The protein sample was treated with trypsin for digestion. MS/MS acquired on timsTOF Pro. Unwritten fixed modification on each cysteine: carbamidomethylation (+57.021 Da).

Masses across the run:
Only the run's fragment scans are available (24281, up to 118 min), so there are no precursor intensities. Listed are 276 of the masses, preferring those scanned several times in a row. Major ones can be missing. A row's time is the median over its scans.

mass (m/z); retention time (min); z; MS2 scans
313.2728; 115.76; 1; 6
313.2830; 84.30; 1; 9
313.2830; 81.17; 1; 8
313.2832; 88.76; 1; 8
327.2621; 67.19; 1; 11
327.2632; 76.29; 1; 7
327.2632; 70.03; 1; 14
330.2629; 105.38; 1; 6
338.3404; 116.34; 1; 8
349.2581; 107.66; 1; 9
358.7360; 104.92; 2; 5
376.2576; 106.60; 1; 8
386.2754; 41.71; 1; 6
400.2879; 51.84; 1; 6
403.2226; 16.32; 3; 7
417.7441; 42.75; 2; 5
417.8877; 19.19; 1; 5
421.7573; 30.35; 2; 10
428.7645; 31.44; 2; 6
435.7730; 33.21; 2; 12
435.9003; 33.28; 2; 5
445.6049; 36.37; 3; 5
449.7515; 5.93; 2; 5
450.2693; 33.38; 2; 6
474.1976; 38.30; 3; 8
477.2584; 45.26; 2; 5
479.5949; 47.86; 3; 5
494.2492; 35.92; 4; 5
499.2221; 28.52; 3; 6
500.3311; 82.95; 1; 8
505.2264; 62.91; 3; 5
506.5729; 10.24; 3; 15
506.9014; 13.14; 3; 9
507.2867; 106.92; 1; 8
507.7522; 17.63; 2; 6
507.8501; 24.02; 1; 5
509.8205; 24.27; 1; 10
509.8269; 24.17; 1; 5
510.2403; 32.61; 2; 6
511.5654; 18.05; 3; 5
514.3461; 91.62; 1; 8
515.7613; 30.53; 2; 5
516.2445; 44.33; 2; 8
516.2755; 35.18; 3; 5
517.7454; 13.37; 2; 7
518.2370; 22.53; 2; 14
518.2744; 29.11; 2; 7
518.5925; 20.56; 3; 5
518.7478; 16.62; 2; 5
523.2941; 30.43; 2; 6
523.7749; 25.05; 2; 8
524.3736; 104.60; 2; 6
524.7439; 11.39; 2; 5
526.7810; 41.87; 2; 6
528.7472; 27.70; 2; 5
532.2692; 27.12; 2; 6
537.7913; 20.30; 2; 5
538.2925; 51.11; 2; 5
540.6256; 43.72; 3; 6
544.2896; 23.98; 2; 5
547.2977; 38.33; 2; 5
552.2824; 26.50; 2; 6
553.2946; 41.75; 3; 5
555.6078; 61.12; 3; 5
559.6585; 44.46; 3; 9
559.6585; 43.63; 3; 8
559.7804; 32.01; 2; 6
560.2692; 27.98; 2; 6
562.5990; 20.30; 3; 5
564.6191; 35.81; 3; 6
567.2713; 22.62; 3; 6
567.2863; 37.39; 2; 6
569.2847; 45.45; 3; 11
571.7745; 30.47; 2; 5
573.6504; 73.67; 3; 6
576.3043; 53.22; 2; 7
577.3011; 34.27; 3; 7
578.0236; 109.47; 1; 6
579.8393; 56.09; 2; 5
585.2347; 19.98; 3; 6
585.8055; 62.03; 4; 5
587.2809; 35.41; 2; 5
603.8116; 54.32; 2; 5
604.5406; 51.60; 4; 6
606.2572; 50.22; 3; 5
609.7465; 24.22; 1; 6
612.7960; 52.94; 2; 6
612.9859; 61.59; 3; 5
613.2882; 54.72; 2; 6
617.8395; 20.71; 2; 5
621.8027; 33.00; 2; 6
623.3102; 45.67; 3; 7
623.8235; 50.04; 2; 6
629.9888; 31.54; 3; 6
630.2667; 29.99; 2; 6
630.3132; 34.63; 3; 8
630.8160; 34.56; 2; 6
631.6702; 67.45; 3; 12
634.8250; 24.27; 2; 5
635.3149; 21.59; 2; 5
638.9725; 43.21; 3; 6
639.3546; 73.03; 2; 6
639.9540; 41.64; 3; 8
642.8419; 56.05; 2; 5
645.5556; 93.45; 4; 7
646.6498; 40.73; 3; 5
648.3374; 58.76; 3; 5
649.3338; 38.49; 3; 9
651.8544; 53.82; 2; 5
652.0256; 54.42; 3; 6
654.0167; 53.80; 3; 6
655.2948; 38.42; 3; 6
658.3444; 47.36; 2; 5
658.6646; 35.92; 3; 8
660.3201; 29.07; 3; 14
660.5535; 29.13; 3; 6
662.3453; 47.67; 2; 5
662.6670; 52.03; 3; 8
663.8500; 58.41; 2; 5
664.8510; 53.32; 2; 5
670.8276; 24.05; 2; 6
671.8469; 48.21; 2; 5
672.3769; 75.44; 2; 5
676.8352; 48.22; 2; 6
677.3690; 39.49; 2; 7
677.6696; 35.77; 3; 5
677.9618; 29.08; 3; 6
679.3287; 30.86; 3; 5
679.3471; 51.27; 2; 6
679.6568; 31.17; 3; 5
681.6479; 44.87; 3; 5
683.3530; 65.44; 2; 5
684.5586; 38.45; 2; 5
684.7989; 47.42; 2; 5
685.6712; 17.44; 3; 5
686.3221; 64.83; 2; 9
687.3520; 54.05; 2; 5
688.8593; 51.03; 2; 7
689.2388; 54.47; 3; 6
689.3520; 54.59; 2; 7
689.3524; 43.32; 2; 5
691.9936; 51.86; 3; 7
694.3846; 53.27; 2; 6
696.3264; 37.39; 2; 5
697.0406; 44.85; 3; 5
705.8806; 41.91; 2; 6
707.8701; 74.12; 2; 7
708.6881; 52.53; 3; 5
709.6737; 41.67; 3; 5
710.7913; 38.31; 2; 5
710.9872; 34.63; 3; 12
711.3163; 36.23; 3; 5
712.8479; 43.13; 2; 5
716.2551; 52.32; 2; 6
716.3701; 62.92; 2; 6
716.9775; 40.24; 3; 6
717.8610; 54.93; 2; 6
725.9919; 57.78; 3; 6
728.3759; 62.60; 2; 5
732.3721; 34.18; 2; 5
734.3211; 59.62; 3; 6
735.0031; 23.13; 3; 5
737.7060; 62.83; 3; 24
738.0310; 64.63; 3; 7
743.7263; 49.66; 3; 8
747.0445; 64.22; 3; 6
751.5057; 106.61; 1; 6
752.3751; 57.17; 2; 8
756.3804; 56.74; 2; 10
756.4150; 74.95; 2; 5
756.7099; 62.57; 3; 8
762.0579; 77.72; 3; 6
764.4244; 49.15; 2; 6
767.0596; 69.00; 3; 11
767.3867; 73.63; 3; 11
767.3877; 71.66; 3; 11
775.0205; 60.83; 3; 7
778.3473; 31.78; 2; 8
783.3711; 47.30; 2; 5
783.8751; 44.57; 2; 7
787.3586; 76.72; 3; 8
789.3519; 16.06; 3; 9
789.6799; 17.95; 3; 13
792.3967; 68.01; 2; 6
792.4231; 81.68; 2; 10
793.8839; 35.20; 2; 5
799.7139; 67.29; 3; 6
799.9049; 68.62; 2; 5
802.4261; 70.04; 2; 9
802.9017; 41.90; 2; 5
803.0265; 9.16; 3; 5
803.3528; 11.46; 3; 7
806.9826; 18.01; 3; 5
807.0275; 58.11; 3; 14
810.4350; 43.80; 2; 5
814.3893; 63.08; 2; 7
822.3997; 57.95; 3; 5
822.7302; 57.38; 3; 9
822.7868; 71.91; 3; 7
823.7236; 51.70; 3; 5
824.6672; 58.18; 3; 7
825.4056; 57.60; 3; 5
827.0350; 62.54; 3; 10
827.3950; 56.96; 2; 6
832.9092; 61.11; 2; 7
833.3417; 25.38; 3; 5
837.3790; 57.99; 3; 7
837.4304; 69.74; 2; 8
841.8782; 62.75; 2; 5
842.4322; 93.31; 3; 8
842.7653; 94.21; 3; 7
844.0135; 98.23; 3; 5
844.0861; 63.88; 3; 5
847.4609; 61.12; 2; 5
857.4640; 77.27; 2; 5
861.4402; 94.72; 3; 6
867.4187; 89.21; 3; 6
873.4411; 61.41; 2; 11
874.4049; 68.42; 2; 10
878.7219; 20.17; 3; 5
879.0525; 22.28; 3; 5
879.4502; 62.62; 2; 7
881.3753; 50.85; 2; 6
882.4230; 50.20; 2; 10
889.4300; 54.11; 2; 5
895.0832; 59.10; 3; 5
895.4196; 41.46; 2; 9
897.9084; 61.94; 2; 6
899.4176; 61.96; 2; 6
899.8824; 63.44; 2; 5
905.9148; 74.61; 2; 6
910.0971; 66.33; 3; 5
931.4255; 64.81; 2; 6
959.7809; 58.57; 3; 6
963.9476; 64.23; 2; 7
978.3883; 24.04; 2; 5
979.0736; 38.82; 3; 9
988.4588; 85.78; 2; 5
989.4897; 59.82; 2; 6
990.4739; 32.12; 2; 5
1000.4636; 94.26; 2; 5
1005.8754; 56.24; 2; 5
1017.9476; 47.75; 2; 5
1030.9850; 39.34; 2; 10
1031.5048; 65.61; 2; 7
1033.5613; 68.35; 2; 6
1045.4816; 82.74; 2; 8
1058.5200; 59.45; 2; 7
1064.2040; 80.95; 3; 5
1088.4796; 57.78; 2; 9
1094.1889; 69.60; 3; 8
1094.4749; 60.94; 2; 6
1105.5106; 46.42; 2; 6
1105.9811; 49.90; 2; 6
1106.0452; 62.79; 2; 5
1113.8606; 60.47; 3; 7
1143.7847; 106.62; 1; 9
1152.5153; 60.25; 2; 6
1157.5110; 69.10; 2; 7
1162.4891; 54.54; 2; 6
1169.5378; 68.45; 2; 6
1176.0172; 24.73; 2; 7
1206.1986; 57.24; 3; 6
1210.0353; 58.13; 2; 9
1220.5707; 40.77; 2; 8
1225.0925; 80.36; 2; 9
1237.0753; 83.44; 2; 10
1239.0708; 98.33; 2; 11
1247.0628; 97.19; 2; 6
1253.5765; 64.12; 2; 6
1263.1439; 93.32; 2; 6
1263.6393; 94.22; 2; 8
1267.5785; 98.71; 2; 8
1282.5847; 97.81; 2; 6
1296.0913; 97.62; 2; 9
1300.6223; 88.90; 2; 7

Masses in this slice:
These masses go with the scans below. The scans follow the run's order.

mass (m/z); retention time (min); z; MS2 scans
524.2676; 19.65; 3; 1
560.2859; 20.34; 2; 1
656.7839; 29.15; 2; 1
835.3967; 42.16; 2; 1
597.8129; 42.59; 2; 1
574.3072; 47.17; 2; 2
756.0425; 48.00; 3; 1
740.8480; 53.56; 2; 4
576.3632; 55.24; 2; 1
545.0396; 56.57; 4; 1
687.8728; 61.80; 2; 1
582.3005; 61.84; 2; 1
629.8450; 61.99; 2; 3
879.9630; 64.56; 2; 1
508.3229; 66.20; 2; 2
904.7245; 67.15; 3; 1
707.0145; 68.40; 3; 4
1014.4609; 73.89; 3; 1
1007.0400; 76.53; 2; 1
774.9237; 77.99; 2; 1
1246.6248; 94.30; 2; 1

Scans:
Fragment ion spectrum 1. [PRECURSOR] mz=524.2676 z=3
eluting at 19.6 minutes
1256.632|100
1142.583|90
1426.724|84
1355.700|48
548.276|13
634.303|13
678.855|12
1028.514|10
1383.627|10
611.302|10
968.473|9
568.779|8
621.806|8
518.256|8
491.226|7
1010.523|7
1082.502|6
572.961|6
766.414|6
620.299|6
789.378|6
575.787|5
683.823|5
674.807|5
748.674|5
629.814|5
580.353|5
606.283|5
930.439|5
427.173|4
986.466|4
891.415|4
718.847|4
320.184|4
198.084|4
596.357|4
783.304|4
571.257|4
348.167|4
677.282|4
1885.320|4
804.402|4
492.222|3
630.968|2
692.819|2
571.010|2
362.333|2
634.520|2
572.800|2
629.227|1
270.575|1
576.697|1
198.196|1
Ion assignments:
ion	m/z
b3-H2O+	198.084
y4+	491.226
parent-H2O+++	518.256
y11-NH3++	620.299
y6+	677.282
y9-NH3+	1028.514
y10+	1142.583
y11+	1256.632
y12+	1355.700
y13+	1426.724
Likeliest peptide: GSAVNPVLREGNSDR
Probability: 90%
Other contenders: none close

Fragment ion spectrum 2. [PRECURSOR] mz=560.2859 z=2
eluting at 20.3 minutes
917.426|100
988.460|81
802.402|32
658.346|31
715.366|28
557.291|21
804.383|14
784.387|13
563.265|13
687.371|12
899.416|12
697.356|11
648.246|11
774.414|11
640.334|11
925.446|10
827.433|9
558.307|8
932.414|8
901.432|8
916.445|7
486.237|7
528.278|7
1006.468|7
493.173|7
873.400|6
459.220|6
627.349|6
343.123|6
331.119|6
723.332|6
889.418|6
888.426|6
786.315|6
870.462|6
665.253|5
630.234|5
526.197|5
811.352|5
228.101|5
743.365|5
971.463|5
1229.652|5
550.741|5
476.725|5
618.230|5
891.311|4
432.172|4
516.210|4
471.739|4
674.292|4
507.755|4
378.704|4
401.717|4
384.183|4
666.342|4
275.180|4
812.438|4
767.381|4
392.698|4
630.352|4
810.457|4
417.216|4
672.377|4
Ion assignments: no ion series assigned
Likeliest peptide: not identified

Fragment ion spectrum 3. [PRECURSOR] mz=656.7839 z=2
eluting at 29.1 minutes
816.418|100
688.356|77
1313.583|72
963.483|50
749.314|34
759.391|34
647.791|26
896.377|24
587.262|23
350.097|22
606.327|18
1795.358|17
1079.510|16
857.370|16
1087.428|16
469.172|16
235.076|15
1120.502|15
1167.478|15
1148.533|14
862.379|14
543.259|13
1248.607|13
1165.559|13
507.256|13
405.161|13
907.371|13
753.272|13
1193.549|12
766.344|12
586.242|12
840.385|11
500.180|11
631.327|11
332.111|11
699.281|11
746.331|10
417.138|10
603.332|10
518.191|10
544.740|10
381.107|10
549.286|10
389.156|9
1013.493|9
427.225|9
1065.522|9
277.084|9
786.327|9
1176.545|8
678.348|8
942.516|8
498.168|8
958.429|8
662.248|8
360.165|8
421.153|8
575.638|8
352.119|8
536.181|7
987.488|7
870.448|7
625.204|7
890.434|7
Ion assignments:
ion	m/z
b2+	235.076
b3+	350.097
b5-H2O+	536.181
y6+	631.327
parent-H2O++	647.791
y7+	688.356
b8+	753.272
y8+	759.391
y9+	816.418
y10+	963.483
y12-NH3+	1148.533
y12+	1165.559
Likeliest peptide: M[+15.9949]SDFGAGANIEGK
Probability: 90%
Other contenders: none close

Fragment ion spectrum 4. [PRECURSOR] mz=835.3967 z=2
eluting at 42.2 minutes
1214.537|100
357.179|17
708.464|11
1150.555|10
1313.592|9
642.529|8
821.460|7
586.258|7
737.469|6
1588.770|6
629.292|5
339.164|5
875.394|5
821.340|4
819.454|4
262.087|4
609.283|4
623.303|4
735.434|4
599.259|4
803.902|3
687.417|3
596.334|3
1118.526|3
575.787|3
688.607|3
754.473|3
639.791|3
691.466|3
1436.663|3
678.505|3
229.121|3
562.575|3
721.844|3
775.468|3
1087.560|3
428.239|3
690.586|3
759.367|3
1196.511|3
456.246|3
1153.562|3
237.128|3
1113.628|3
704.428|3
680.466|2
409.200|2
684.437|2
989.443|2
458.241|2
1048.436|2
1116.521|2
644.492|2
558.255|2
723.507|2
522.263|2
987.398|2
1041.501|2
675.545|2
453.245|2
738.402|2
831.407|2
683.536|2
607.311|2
Ion assignments:
ion	m/z
b2+	229.121
int(NM[+15.9949])	262.087
b3-H2O+	339.164
b3+	357.179
b4+	456.246
y4+	558.255
y11-NH3++	599.259
b6-NH3+	607.311
y5+	629.292
y7+	875.394
y8+	989.443
b10+	1041.501
y11-CH4SO+	1150.555
y11+	1214.537
Likeliest peptide: EVQVPAGNM[+15.9949]VAM[+15.9949]YTK
Probability: 99%
Other contenders: none close

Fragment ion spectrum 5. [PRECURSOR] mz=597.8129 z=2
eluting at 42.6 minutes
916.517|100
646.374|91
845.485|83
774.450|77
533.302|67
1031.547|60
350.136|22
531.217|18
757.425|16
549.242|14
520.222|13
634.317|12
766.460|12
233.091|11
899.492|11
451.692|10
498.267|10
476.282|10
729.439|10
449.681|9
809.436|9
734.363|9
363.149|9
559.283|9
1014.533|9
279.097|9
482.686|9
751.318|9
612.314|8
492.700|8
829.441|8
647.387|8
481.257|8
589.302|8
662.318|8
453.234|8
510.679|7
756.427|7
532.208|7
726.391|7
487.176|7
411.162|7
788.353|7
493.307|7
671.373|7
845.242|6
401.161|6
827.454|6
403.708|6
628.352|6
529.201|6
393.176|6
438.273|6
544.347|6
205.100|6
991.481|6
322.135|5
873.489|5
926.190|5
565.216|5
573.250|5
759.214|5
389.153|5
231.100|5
Ion assignments:
ion	m/z
b2+	279.097
a3+	322.135
b3+	350.136
y4+	476.282
b5-H2O+	531.217
b5-NH3+	532.208
y5+	533.302
parent-NH3++	589.302
a6+	634.317
b6+	662.318
y7-H2O+	756.427
y7-NH3+	757.425
y7+	774.450
b8-H2O+	788.353
y8+	845.485
y9-NH3+	899.492
y9+	916.517
y10-NH3+	1014.533
y10+	1031.547
Likeliest peptide: YDAAQLGSLTR
Probability: 99%
Other contenders: none close

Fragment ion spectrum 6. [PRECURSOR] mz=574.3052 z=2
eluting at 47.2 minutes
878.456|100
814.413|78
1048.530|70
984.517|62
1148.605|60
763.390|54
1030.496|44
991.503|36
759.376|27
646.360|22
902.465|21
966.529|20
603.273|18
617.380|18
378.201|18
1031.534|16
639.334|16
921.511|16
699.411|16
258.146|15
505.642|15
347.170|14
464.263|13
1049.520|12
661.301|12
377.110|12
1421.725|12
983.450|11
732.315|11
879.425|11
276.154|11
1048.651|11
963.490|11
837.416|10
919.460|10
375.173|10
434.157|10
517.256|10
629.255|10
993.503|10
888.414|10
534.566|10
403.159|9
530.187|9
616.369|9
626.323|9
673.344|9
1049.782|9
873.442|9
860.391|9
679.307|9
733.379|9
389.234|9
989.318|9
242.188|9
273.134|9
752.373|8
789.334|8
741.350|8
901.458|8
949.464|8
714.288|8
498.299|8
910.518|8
Ion assignments:
ion	m/z
a3+	242.188
y2-H2O+	258.146
y2+	276.154
int(DM[+15.9949]N)	377.110
y3+	389.234
y5+	616.369
b6-NH3+	629.255
b7-H2O+	741.350
b7+	759.376
y6+	763.390
y8+	991.503
y9+	1048.530
Likeliest peptide: VGIDM[+15.9949]NLLEK
Probability: 85%
Other contenders: none close

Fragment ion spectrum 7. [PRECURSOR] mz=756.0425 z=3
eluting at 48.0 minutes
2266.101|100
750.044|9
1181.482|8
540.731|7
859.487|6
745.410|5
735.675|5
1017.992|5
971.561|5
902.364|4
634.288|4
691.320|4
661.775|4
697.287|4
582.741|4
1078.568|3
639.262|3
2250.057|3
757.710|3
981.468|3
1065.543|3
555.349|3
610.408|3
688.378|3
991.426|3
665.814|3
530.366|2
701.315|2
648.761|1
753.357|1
Ion assignments:
ion	m/z
b9++	540.731
b10-NH3++	582.741
b11-H2O++	639.262
y7+	745.410
parent-H2O+++	750.044
y9+	971.561
b17++	981.468
b10+	1181.482
parent+	2266.101
Likeliest peptide: HSQCDLHTTTNILETPLASK
Probability: 90%
Other contenders: none close

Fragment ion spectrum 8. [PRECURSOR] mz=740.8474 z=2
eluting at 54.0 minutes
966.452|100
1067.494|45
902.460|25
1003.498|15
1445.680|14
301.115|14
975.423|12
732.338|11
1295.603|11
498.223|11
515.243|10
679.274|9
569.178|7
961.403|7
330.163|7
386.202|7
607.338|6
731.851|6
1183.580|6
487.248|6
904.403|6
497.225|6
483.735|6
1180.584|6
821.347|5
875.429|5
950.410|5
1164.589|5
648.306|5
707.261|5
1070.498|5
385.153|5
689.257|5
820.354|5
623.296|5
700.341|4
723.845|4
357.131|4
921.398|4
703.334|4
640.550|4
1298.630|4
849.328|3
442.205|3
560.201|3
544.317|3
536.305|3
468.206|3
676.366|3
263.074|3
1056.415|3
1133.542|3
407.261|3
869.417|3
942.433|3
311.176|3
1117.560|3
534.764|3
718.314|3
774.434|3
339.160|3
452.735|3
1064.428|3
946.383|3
Ion assignments:
ion	m/z
b3+	301.115
int(DLT)	330.163
y3+	407.261
y8++	483.735
a5+	487.248
b5-H2O+	497.225
b5-NH3+	498.223
b5+	515.243
y4+	536.305
int(PM[+15.9949]DAE)	560.201
y5+	607.338
y11++	648.306
y12-H2O++	703.334
int(PM[+15.9949]DAEF)	707.261
parent-H2O++	731.851
parent-NH3++	732.338
y7+	869.417
y8-CH4SO+	902.460
y8+	966.452
y9-CH4SO+	1003.498
b10-H2O+	1056.415
y9+	1067.494
y10+	1180.584
y11+	1295.603
Likeliest peptide: GQDLTPM[+15.9949]DAEFLK
Probability: 99%
Other contenders: none close

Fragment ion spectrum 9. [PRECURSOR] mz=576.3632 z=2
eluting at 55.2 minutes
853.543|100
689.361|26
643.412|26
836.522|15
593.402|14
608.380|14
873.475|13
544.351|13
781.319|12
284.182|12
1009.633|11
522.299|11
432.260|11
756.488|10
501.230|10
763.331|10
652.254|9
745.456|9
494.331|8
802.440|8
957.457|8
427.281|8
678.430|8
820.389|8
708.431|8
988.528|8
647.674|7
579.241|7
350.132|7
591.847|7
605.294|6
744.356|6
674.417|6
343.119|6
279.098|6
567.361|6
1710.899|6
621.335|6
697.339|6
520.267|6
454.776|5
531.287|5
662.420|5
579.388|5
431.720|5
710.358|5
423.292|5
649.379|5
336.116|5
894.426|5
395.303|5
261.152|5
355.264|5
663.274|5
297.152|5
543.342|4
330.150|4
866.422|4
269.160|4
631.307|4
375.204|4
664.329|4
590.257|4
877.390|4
Ion assignments:
ion	m/z
y2+	261.152
int(PLVI)	423.292
y8++	427.281
int(PLVIA)	494.331
y5+	544.351
parent-H2O++	567.361
int(PLVIAV)	593.402
b7+	608.380
y6+	643.412
y7+	756.488
y8-NH3+	836.522
y8+	853.543
y10+	1009.633
Likeliest peptide: AAGVPLVIAVNK
Probability: 90%
Other contenders: none close

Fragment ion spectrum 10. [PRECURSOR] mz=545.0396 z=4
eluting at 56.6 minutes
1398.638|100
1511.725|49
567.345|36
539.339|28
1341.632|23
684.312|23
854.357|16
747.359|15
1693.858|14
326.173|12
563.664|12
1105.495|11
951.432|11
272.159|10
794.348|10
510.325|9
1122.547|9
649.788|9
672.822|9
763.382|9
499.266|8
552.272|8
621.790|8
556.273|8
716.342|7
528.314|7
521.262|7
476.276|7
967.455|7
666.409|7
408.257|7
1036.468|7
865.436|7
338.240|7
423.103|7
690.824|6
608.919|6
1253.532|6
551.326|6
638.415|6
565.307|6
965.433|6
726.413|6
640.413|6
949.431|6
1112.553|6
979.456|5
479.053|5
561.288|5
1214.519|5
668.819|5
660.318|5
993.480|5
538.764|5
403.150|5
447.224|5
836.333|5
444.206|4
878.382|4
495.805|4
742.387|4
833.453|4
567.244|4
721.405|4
Ion assignments:
ion	m/z
int(LGT)	272.159
y4+	476.276
y9++	556.273
b5+	567.345
b6+	666.409
y12-H2O++	690.824
y13-H2O++	747.359
y7-NH3+	865.436
y11+	1341.632
y12+	1398.638
y13+	1511.725
Likeliest peptide: KLPDLVLGTEDNRYSLSEK
Probability: 90%
Other contenders: none close

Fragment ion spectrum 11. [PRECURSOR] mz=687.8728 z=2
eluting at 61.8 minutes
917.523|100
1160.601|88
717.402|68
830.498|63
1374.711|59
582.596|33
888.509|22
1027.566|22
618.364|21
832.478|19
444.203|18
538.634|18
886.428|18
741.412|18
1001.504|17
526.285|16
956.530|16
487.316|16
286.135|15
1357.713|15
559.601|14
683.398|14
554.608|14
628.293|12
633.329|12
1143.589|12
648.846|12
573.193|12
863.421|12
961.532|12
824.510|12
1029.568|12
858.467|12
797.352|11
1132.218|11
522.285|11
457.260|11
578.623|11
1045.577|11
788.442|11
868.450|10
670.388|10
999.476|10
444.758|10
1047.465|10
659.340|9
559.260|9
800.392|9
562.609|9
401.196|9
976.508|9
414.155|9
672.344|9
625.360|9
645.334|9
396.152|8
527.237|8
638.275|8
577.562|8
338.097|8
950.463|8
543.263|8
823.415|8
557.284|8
Ion assignments:
ion	m/z
int(LDQS)	444.203
int(LTEL)	457.260
y4+	487.316
b5-H2O+	527.237
y6+	717.402
y7+	830.498
y8+	917.523
b9+	1001.504
y9-H2O+	1027.566
y9+	1045.577
y10-NH3+	1143.589
y10+	1160.601
Likeliest peptide: TLDQSLTELVQK
Probability: 99%
Other contenders: none close

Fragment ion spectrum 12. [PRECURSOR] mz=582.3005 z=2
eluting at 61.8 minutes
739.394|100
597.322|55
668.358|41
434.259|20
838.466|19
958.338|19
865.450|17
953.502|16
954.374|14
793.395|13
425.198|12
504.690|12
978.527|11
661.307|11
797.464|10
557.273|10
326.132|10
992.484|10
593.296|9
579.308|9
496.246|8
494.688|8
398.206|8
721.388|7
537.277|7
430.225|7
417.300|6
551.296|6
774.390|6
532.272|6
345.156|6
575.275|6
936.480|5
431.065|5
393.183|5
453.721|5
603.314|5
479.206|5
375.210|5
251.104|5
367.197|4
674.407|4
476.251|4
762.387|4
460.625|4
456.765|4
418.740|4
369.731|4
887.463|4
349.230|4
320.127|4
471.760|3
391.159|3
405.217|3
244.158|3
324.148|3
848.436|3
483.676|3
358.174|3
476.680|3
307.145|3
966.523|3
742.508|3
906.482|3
Ion assignments:
ion	m/z
int(YS)	251.104
b3+	326.132
b4+	425.198
y4+	434.259
b5-NH3+	479.206
b5+	496.246
y5-H2O+	579.308
y5+	597.322
y6+	668.358
y7-H2O+	721.388
y7+	739.394
y8+	838.466
y9-NH3+	936.480
y9+	953.502
Likeliest peptide: [-17.0265]-QVDVAAYSSLK
Probability: 99%
Other contenders: none close

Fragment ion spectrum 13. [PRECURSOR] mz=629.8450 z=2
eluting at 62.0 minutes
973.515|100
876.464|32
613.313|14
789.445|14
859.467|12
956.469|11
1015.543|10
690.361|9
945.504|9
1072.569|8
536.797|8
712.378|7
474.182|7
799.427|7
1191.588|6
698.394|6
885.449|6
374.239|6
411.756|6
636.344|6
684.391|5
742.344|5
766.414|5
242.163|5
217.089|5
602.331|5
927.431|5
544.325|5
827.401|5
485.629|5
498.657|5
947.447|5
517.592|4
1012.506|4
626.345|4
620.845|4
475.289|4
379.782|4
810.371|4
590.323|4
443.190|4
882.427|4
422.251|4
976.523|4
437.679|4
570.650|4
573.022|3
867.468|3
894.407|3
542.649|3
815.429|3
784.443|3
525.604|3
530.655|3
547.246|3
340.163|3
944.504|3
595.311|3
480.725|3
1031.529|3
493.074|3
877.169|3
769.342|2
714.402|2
Ion assignments:
ion	m/z
y10++	536.797
int(PSVTDL)	613.313
parent-H2O++	620.845
y6+	690.361
y7+	789.445
y8+	876.464
y9+	973.515
y10+	1072.569
Likeliest peptide: SVVPSVTDLVDK
Probability: 90%
Other contenders: none close

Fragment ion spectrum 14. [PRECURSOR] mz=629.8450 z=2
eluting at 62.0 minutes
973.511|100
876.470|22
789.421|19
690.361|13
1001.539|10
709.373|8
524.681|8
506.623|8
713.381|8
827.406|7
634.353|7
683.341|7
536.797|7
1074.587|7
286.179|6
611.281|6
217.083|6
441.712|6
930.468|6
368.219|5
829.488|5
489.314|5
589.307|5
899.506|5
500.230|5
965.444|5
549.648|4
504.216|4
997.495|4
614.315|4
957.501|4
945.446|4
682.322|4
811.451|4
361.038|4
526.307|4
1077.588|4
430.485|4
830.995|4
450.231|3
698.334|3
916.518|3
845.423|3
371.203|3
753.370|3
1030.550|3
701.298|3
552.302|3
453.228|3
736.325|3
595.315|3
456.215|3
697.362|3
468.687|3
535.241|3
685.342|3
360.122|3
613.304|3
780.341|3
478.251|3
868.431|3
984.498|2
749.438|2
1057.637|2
Same precursor as scan 13 and at about the same time. Shared peaks include scan 13's y6+, y8+, y9+ and y10++.
Ion assignments:
ion	m/z
int(TD)	217.083
b3+	286.179
y9-H2O++	478.251
int(PSVTD)	500.230
y10++	536.797
y5+	589.307
y6+	690.361
y7+	789.421
y8+	876.470
y9+	973.511
Likeliest peptide: SVVPSVTDLVDK
Probability: 90%
Other contenders: none close

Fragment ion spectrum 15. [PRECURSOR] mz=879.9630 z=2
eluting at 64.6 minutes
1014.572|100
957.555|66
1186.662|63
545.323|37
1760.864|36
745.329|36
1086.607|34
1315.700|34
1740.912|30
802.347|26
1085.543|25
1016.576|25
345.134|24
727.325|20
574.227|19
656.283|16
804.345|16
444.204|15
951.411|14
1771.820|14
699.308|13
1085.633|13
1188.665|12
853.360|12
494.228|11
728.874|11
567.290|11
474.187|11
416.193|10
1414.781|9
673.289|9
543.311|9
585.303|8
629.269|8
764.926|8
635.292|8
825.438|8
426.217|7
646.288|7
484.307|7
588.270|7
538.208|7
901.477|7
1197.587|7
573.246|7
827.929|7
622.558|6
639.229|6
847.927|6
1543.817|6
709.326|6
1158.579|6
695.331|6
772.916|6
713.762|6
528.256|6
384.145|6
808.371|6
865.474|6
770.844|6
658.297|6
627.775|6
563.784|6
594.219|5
Ion assignments:
ion	m/z
b3+	345.134
b4+	444.204
y11++	543.311
y5+	545.323
b5+	573.246
b6-H2O+	656.283
b7-H2O+	727.325
b7+	745.329
b8+	802.347
y16-NH3++	827.929
y9+	957.555
y10+	1014.572
y11+	1085.633
y12+	1186.662
y13+	1315.700
y14+	1414.781
y15+	1543.817
Likeliest peptide: SQEVETAGPTTIGDLIK
Probability: 99%
Other contenders: none close

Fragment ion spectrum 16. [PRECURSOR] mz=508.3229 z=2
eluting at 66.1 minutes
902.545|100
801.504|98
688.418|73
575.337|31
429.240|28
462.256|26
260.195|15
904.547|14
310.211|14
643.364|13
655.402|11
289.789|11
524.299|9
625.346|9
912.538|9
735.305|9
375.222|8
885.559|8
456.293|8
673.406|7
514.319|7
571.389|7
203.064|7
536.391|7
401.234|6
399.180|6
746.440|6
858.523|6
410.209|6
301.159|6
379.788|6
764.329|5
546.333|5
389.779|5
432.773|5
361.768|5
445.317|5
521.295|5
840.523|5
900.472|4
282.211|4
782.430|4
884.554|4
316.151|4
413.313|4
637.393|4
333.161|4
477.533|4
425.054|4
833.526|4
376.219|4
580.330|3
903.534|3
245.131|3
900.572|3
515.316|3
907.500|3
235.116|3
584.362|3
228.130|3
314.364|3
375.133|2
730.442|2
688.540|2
Ion assignments:
ion	m/z
int(SD)	203.064
y2+	260.195
b3-H2O+	310.211
int(LSD)	316.151
y3+	375.222
y4+	462.256
y5+	575.337
y6+	688.418
y7+	801.504
y8+	902.545
Likeliest peptide: ITILLSDLK
Probability: 99%
Other contenders: none close

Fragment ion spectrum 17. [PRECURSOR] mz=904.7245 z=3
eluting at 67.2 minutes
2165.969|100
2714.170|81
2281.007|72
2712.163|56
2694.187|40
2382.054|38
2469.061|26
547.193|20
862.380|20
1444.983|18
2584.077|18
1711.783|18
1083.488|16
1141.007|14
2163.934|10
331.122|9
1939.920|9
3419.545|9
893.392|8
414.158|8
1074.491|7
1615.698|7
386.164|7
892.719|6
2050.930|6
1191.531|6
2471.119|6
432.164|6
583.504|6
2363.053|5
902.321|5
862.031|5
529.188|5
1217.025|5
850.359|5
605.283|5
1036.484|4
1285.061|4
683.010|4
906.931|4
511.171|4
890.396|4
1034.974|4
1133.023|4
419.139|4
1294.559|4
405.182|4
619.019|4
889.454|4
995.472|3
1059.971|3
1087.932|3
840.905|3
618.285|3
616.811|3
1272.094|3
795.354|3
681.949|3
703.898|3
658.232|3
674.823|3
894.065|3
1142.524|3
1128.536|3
Ion assignments:
ion	m/z
b4+	331.122
b5-H2O+	414.158
int(DSTD)	419.139
b5+	432.164
b6-H2O+	529.188
b6+	547.193
y6-NH3+	605.283
y11++	618.285
y12++	674.823
b9+	902.321
y18++	1034.974
y19-H2O++	1074.491
y19++	1083.488
y20++	1141.007
y21++	1191.531
y15+	1711.783
y17+	1939.920
y18-H2O+	2050.930
y19+	2165.969
y20+	2281.007
y21+	2382.054
y22+	2469.061
y23+	2584.077
parent+	2712.163
Likeliest peptide: GADSTDPEEVAEYIHNNTFDTTTGK
Probability: 90%
Other contenders: none close

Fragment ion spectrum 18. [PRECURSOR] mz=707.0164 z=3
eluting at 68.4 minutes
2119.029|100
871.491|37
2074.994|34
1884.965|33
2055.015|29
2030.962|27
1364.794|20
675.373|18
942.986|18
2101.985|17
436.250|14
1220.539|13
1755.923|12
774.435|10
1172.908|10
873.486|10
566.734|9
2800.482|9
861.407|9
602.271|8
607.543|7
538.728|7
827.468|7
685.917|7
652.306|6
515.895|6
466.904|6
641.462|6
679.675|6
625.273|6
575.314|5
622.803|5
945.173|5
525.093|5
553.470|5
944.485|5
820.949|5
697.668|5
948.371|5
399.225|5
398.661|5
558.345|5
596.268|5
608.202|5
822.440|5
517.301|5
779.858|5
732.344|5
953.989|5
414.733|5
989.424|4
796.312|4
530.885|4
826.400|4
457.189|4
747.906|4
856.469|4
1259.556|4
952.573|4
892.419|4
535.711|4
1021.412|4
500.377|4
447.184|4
Ion assignments:
ion	m/z
b5-H2O+	608.202
y14++	820.949
y7+	856.469
y16++	942.986
y12+	1364.794
y15+	1755.923
y16+	1884.965
parent+	2119.029
Likeliest peptide: SM[+15.9949]EDFEPGRVVEQIEPLK
Probability: 90%
Other contenders: none close

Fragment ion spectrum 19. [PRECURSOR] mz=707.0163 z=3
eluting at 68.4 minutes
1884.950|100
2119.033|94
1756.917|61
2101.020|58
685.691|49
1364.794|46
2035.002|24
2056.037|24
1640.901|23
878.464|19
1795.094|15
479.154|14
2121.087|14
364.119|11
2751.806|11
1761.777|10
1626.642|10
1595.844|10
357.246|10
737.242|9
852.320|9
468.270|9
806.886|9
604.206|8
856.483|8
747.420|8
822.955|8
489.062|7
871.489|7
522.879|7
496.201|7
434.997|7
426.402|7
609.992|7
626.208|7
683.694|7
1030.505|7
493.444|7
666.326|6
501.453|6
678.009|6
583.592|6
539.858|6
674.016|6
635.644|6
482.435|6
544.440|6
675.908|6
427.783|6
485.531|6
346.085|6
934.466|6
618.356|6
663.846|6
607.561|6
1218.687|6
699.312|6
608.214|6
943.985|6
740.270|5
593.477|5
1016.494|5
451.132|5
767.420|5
The same precursor as scan 18 and at about the same time. The peaks in common include that scan's y7+, y12+ and y16+.
Ion assignments:
ion	m/z
y3+	357.246
b3+	364.119
b5-H2O+	608.214
b5+	626.208
y17+++	678.009
b6-H2O+	737.242
y13++	747.420
b7+	852.320
y7+	856.483
y15++	878.464
y16-NH3++	934.466
y17++	1016.494
y12+	1364.794
y14+	1640.901
y16+	1884.950
parent+	2119.033
Likeliest peptide: SM[+15.9949]EDFEPGRVVEQIEPLK
Probability: 99%
Other contenders: none close

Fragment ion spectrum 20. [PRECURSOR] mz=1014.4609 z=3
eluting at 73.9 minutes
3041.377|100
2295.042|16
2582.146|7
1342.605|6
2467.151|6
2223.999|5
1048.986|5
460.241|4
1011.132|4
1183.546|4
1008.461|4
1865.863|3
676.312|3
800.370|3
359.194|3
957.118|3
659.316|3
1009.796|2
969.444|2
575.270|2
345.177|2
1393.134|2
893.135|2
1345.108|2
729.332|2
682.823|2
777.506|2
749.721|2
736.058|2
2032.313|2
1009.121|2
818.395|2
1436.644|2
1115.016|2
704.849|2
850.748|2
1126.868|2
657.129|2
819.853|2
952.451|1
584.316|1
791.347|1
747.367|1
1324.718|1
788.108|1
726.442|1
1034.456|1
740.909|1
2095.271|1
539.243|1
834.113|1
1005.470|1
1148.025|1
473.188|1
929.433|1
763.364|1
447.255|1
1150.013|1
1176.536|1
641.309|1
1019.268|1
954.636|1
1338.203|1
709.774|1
Ion assignments:
ion	m/z
b4+	359.194
b5+	460.241
b6+	575.270
y6-NH3+	659.316
b7+	676.312
b8-H2O+	729.332
y14++	747.367
b9-H2O+	800.370
b9+	818.395
b10-H2O+	929.433
parent-H2O+++	1008.461
b11+	1034.456
y23++	1148.025
b13+	1176.536
b25++	1183.546
y18+	1865.863
y22+	2223.999
y23+	2295.042
y25+	2467.151
y26+	2582.146
parent+	3041.377
Likeliest peptide: TASVTDTAAESAADAADSLSDSAKETVEEAK
Probability: 90%
Other contenders: none close

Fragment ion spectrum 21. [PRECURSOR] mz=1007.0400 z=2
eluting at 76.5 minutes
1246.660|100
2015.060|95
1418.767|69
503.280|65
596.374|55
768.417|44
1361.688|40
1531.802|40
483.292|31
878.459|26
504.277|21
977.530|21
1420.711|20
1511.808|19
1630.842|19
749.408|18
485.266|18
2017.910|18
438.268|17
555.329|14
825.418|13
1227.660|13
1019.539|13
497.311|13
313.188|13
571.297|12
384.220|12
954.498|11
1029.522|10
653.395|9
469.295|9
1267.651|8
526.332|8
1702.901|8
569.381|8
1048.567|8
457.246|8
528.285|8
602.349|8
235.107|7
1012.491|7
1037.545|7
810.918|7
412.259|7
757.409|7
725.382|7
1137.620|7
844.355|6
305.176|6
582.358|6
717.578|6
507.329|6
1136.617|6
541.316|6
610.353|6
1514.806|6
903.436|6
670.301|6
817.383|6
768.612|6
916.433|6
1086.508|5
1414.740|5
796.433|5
Ion assignments: no ion series assigned
Likeliest peptide: unidentified

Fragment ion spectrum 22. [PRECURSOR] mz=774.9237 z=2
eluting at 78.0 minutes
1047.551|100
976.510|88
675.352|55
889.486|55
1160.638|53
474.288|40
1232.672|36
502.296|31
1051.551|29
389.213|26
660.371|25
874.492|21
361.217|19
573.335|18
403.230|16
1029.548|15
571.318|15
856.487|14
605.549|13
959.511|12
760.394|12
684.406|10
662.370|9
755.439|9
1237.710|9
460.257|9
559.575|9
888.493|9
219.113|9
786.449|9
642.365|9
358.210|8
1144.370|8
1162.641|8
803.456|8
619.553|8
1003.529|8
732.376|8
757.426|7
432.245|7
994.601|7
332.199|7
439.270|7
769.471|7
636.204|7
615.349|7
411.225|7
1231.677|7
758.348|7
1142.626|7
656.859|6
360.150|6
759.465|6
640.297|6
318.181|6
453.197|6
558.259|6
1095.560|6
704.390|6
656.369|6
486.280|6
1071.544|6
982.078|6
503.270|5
Ion assignments:
ion	m/z
b2+	219.113
b3+	318.181
b4+	389.213
b5+	502.296
b6+	573.335
b7-H2O+	642.365
y12-H2O++	656.859
b7+	660.371
y5+	675.352
b8-H2O+	755.439
b9-H2O+	856.487
b9+	874.492
y7+	889.486
y8-NH3+	959.511
y8+	976.510
y9-H2O+	1029.548
y9+	1047.551
y10-H2O+	1142.626
y10+	1160.638
y11+	1231.677
Likeliest peptide: FAVALASLTPQQFR
Probability: 99%
Other contenders: none close

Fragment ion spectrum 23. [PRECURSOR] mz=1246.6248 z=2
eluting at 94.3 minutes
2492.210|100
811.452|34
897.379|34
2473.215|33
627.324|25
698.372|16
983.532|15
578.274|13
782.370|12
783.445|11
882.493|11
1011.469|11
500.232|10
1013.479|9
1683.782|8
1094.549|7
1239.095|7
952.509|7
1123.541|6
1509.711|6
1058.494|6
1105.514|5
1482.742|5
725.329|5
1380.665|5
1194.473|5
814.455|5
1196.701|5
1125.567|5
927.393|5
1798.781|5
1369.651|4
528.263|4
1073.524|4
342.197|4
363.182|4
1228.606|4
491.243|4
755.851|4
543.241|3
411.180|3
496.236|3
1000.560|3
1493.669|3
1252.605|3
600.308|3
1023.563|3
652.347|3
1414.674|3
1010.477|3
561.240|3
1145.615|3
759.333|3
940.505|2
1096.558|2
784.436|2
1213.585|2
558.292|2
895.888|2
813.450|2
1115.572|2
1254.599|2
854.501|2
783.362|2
Ion assignments:
ion	m/z
y3+	363.182
y4+	491.243
int(EQEI)	500.232
b5+	528.263
y5-NH3+	561.240
y5+	578.274
b6+	627.324
b7+	698.372
y6+	725.329
y7+	782.370
b8+	811.452
b9+	882.493
y8+	897.379
b10+	983.532
y9+	1010.477
b11-H2O+	1094.549
y10+	1123.541
y11+	1252.605
b13+	1369.651
y12+	1380.665
b14+	1482.742
y13+	1509.711
parent+	2492.210
Likeliest peptide: VADLEVALATEQEILN[+0.9840]GFSQSEK
Probability: 99%
Other contenders: none close

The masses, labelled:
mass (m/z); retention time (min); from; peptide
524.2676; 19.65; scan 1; GSAVNPVLREGNSDR
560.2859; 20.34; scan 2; not assigned
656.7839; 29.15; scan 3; M[+15.9949]SDFGAGANIEGK
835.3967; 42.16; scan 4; EVQVPAGNM[+15.9949]VAM[+15.9949]YTK
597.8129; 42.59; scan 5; YDAAQLGSLTR
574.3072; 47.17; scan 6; VGIDM[+15.9949]NLLEK
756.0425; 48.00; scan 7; HSQCDLHTTTNILETPLASK
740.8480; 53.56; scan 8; GQDLTPM[+15.9949]DAEFLK
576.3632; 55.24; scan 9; AAGVPLVIAVNK
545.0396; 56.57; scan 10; KLPDLVLGTEDNRYSLSEK
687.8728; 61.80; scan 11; TLDQSLTELVQK
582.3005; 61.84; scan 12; [-17.0265]-QVDVAAYSSLK
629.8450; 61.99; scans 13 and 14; SVVPSVTDLVDK
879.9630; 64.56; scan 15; SQEVETAGPTTIGDLIK
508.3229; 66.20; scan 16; ITILLSDLK
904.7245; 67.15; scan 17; GADSTDPEEVAEYIHNNTFDTTTGK
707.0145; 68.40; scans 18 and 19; SM[+15.9949]EDFEPGRVVEQIEPLK
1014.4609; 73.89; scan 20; TASVTDTAAESAADAADSLSDSAKETVEEAK
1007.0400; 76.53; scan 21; not assigned
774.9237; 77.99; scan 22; FAVALASLTPQQFR
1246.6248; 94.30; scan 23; VADLEVALATEQEILN[+0.9840]GFSQSEK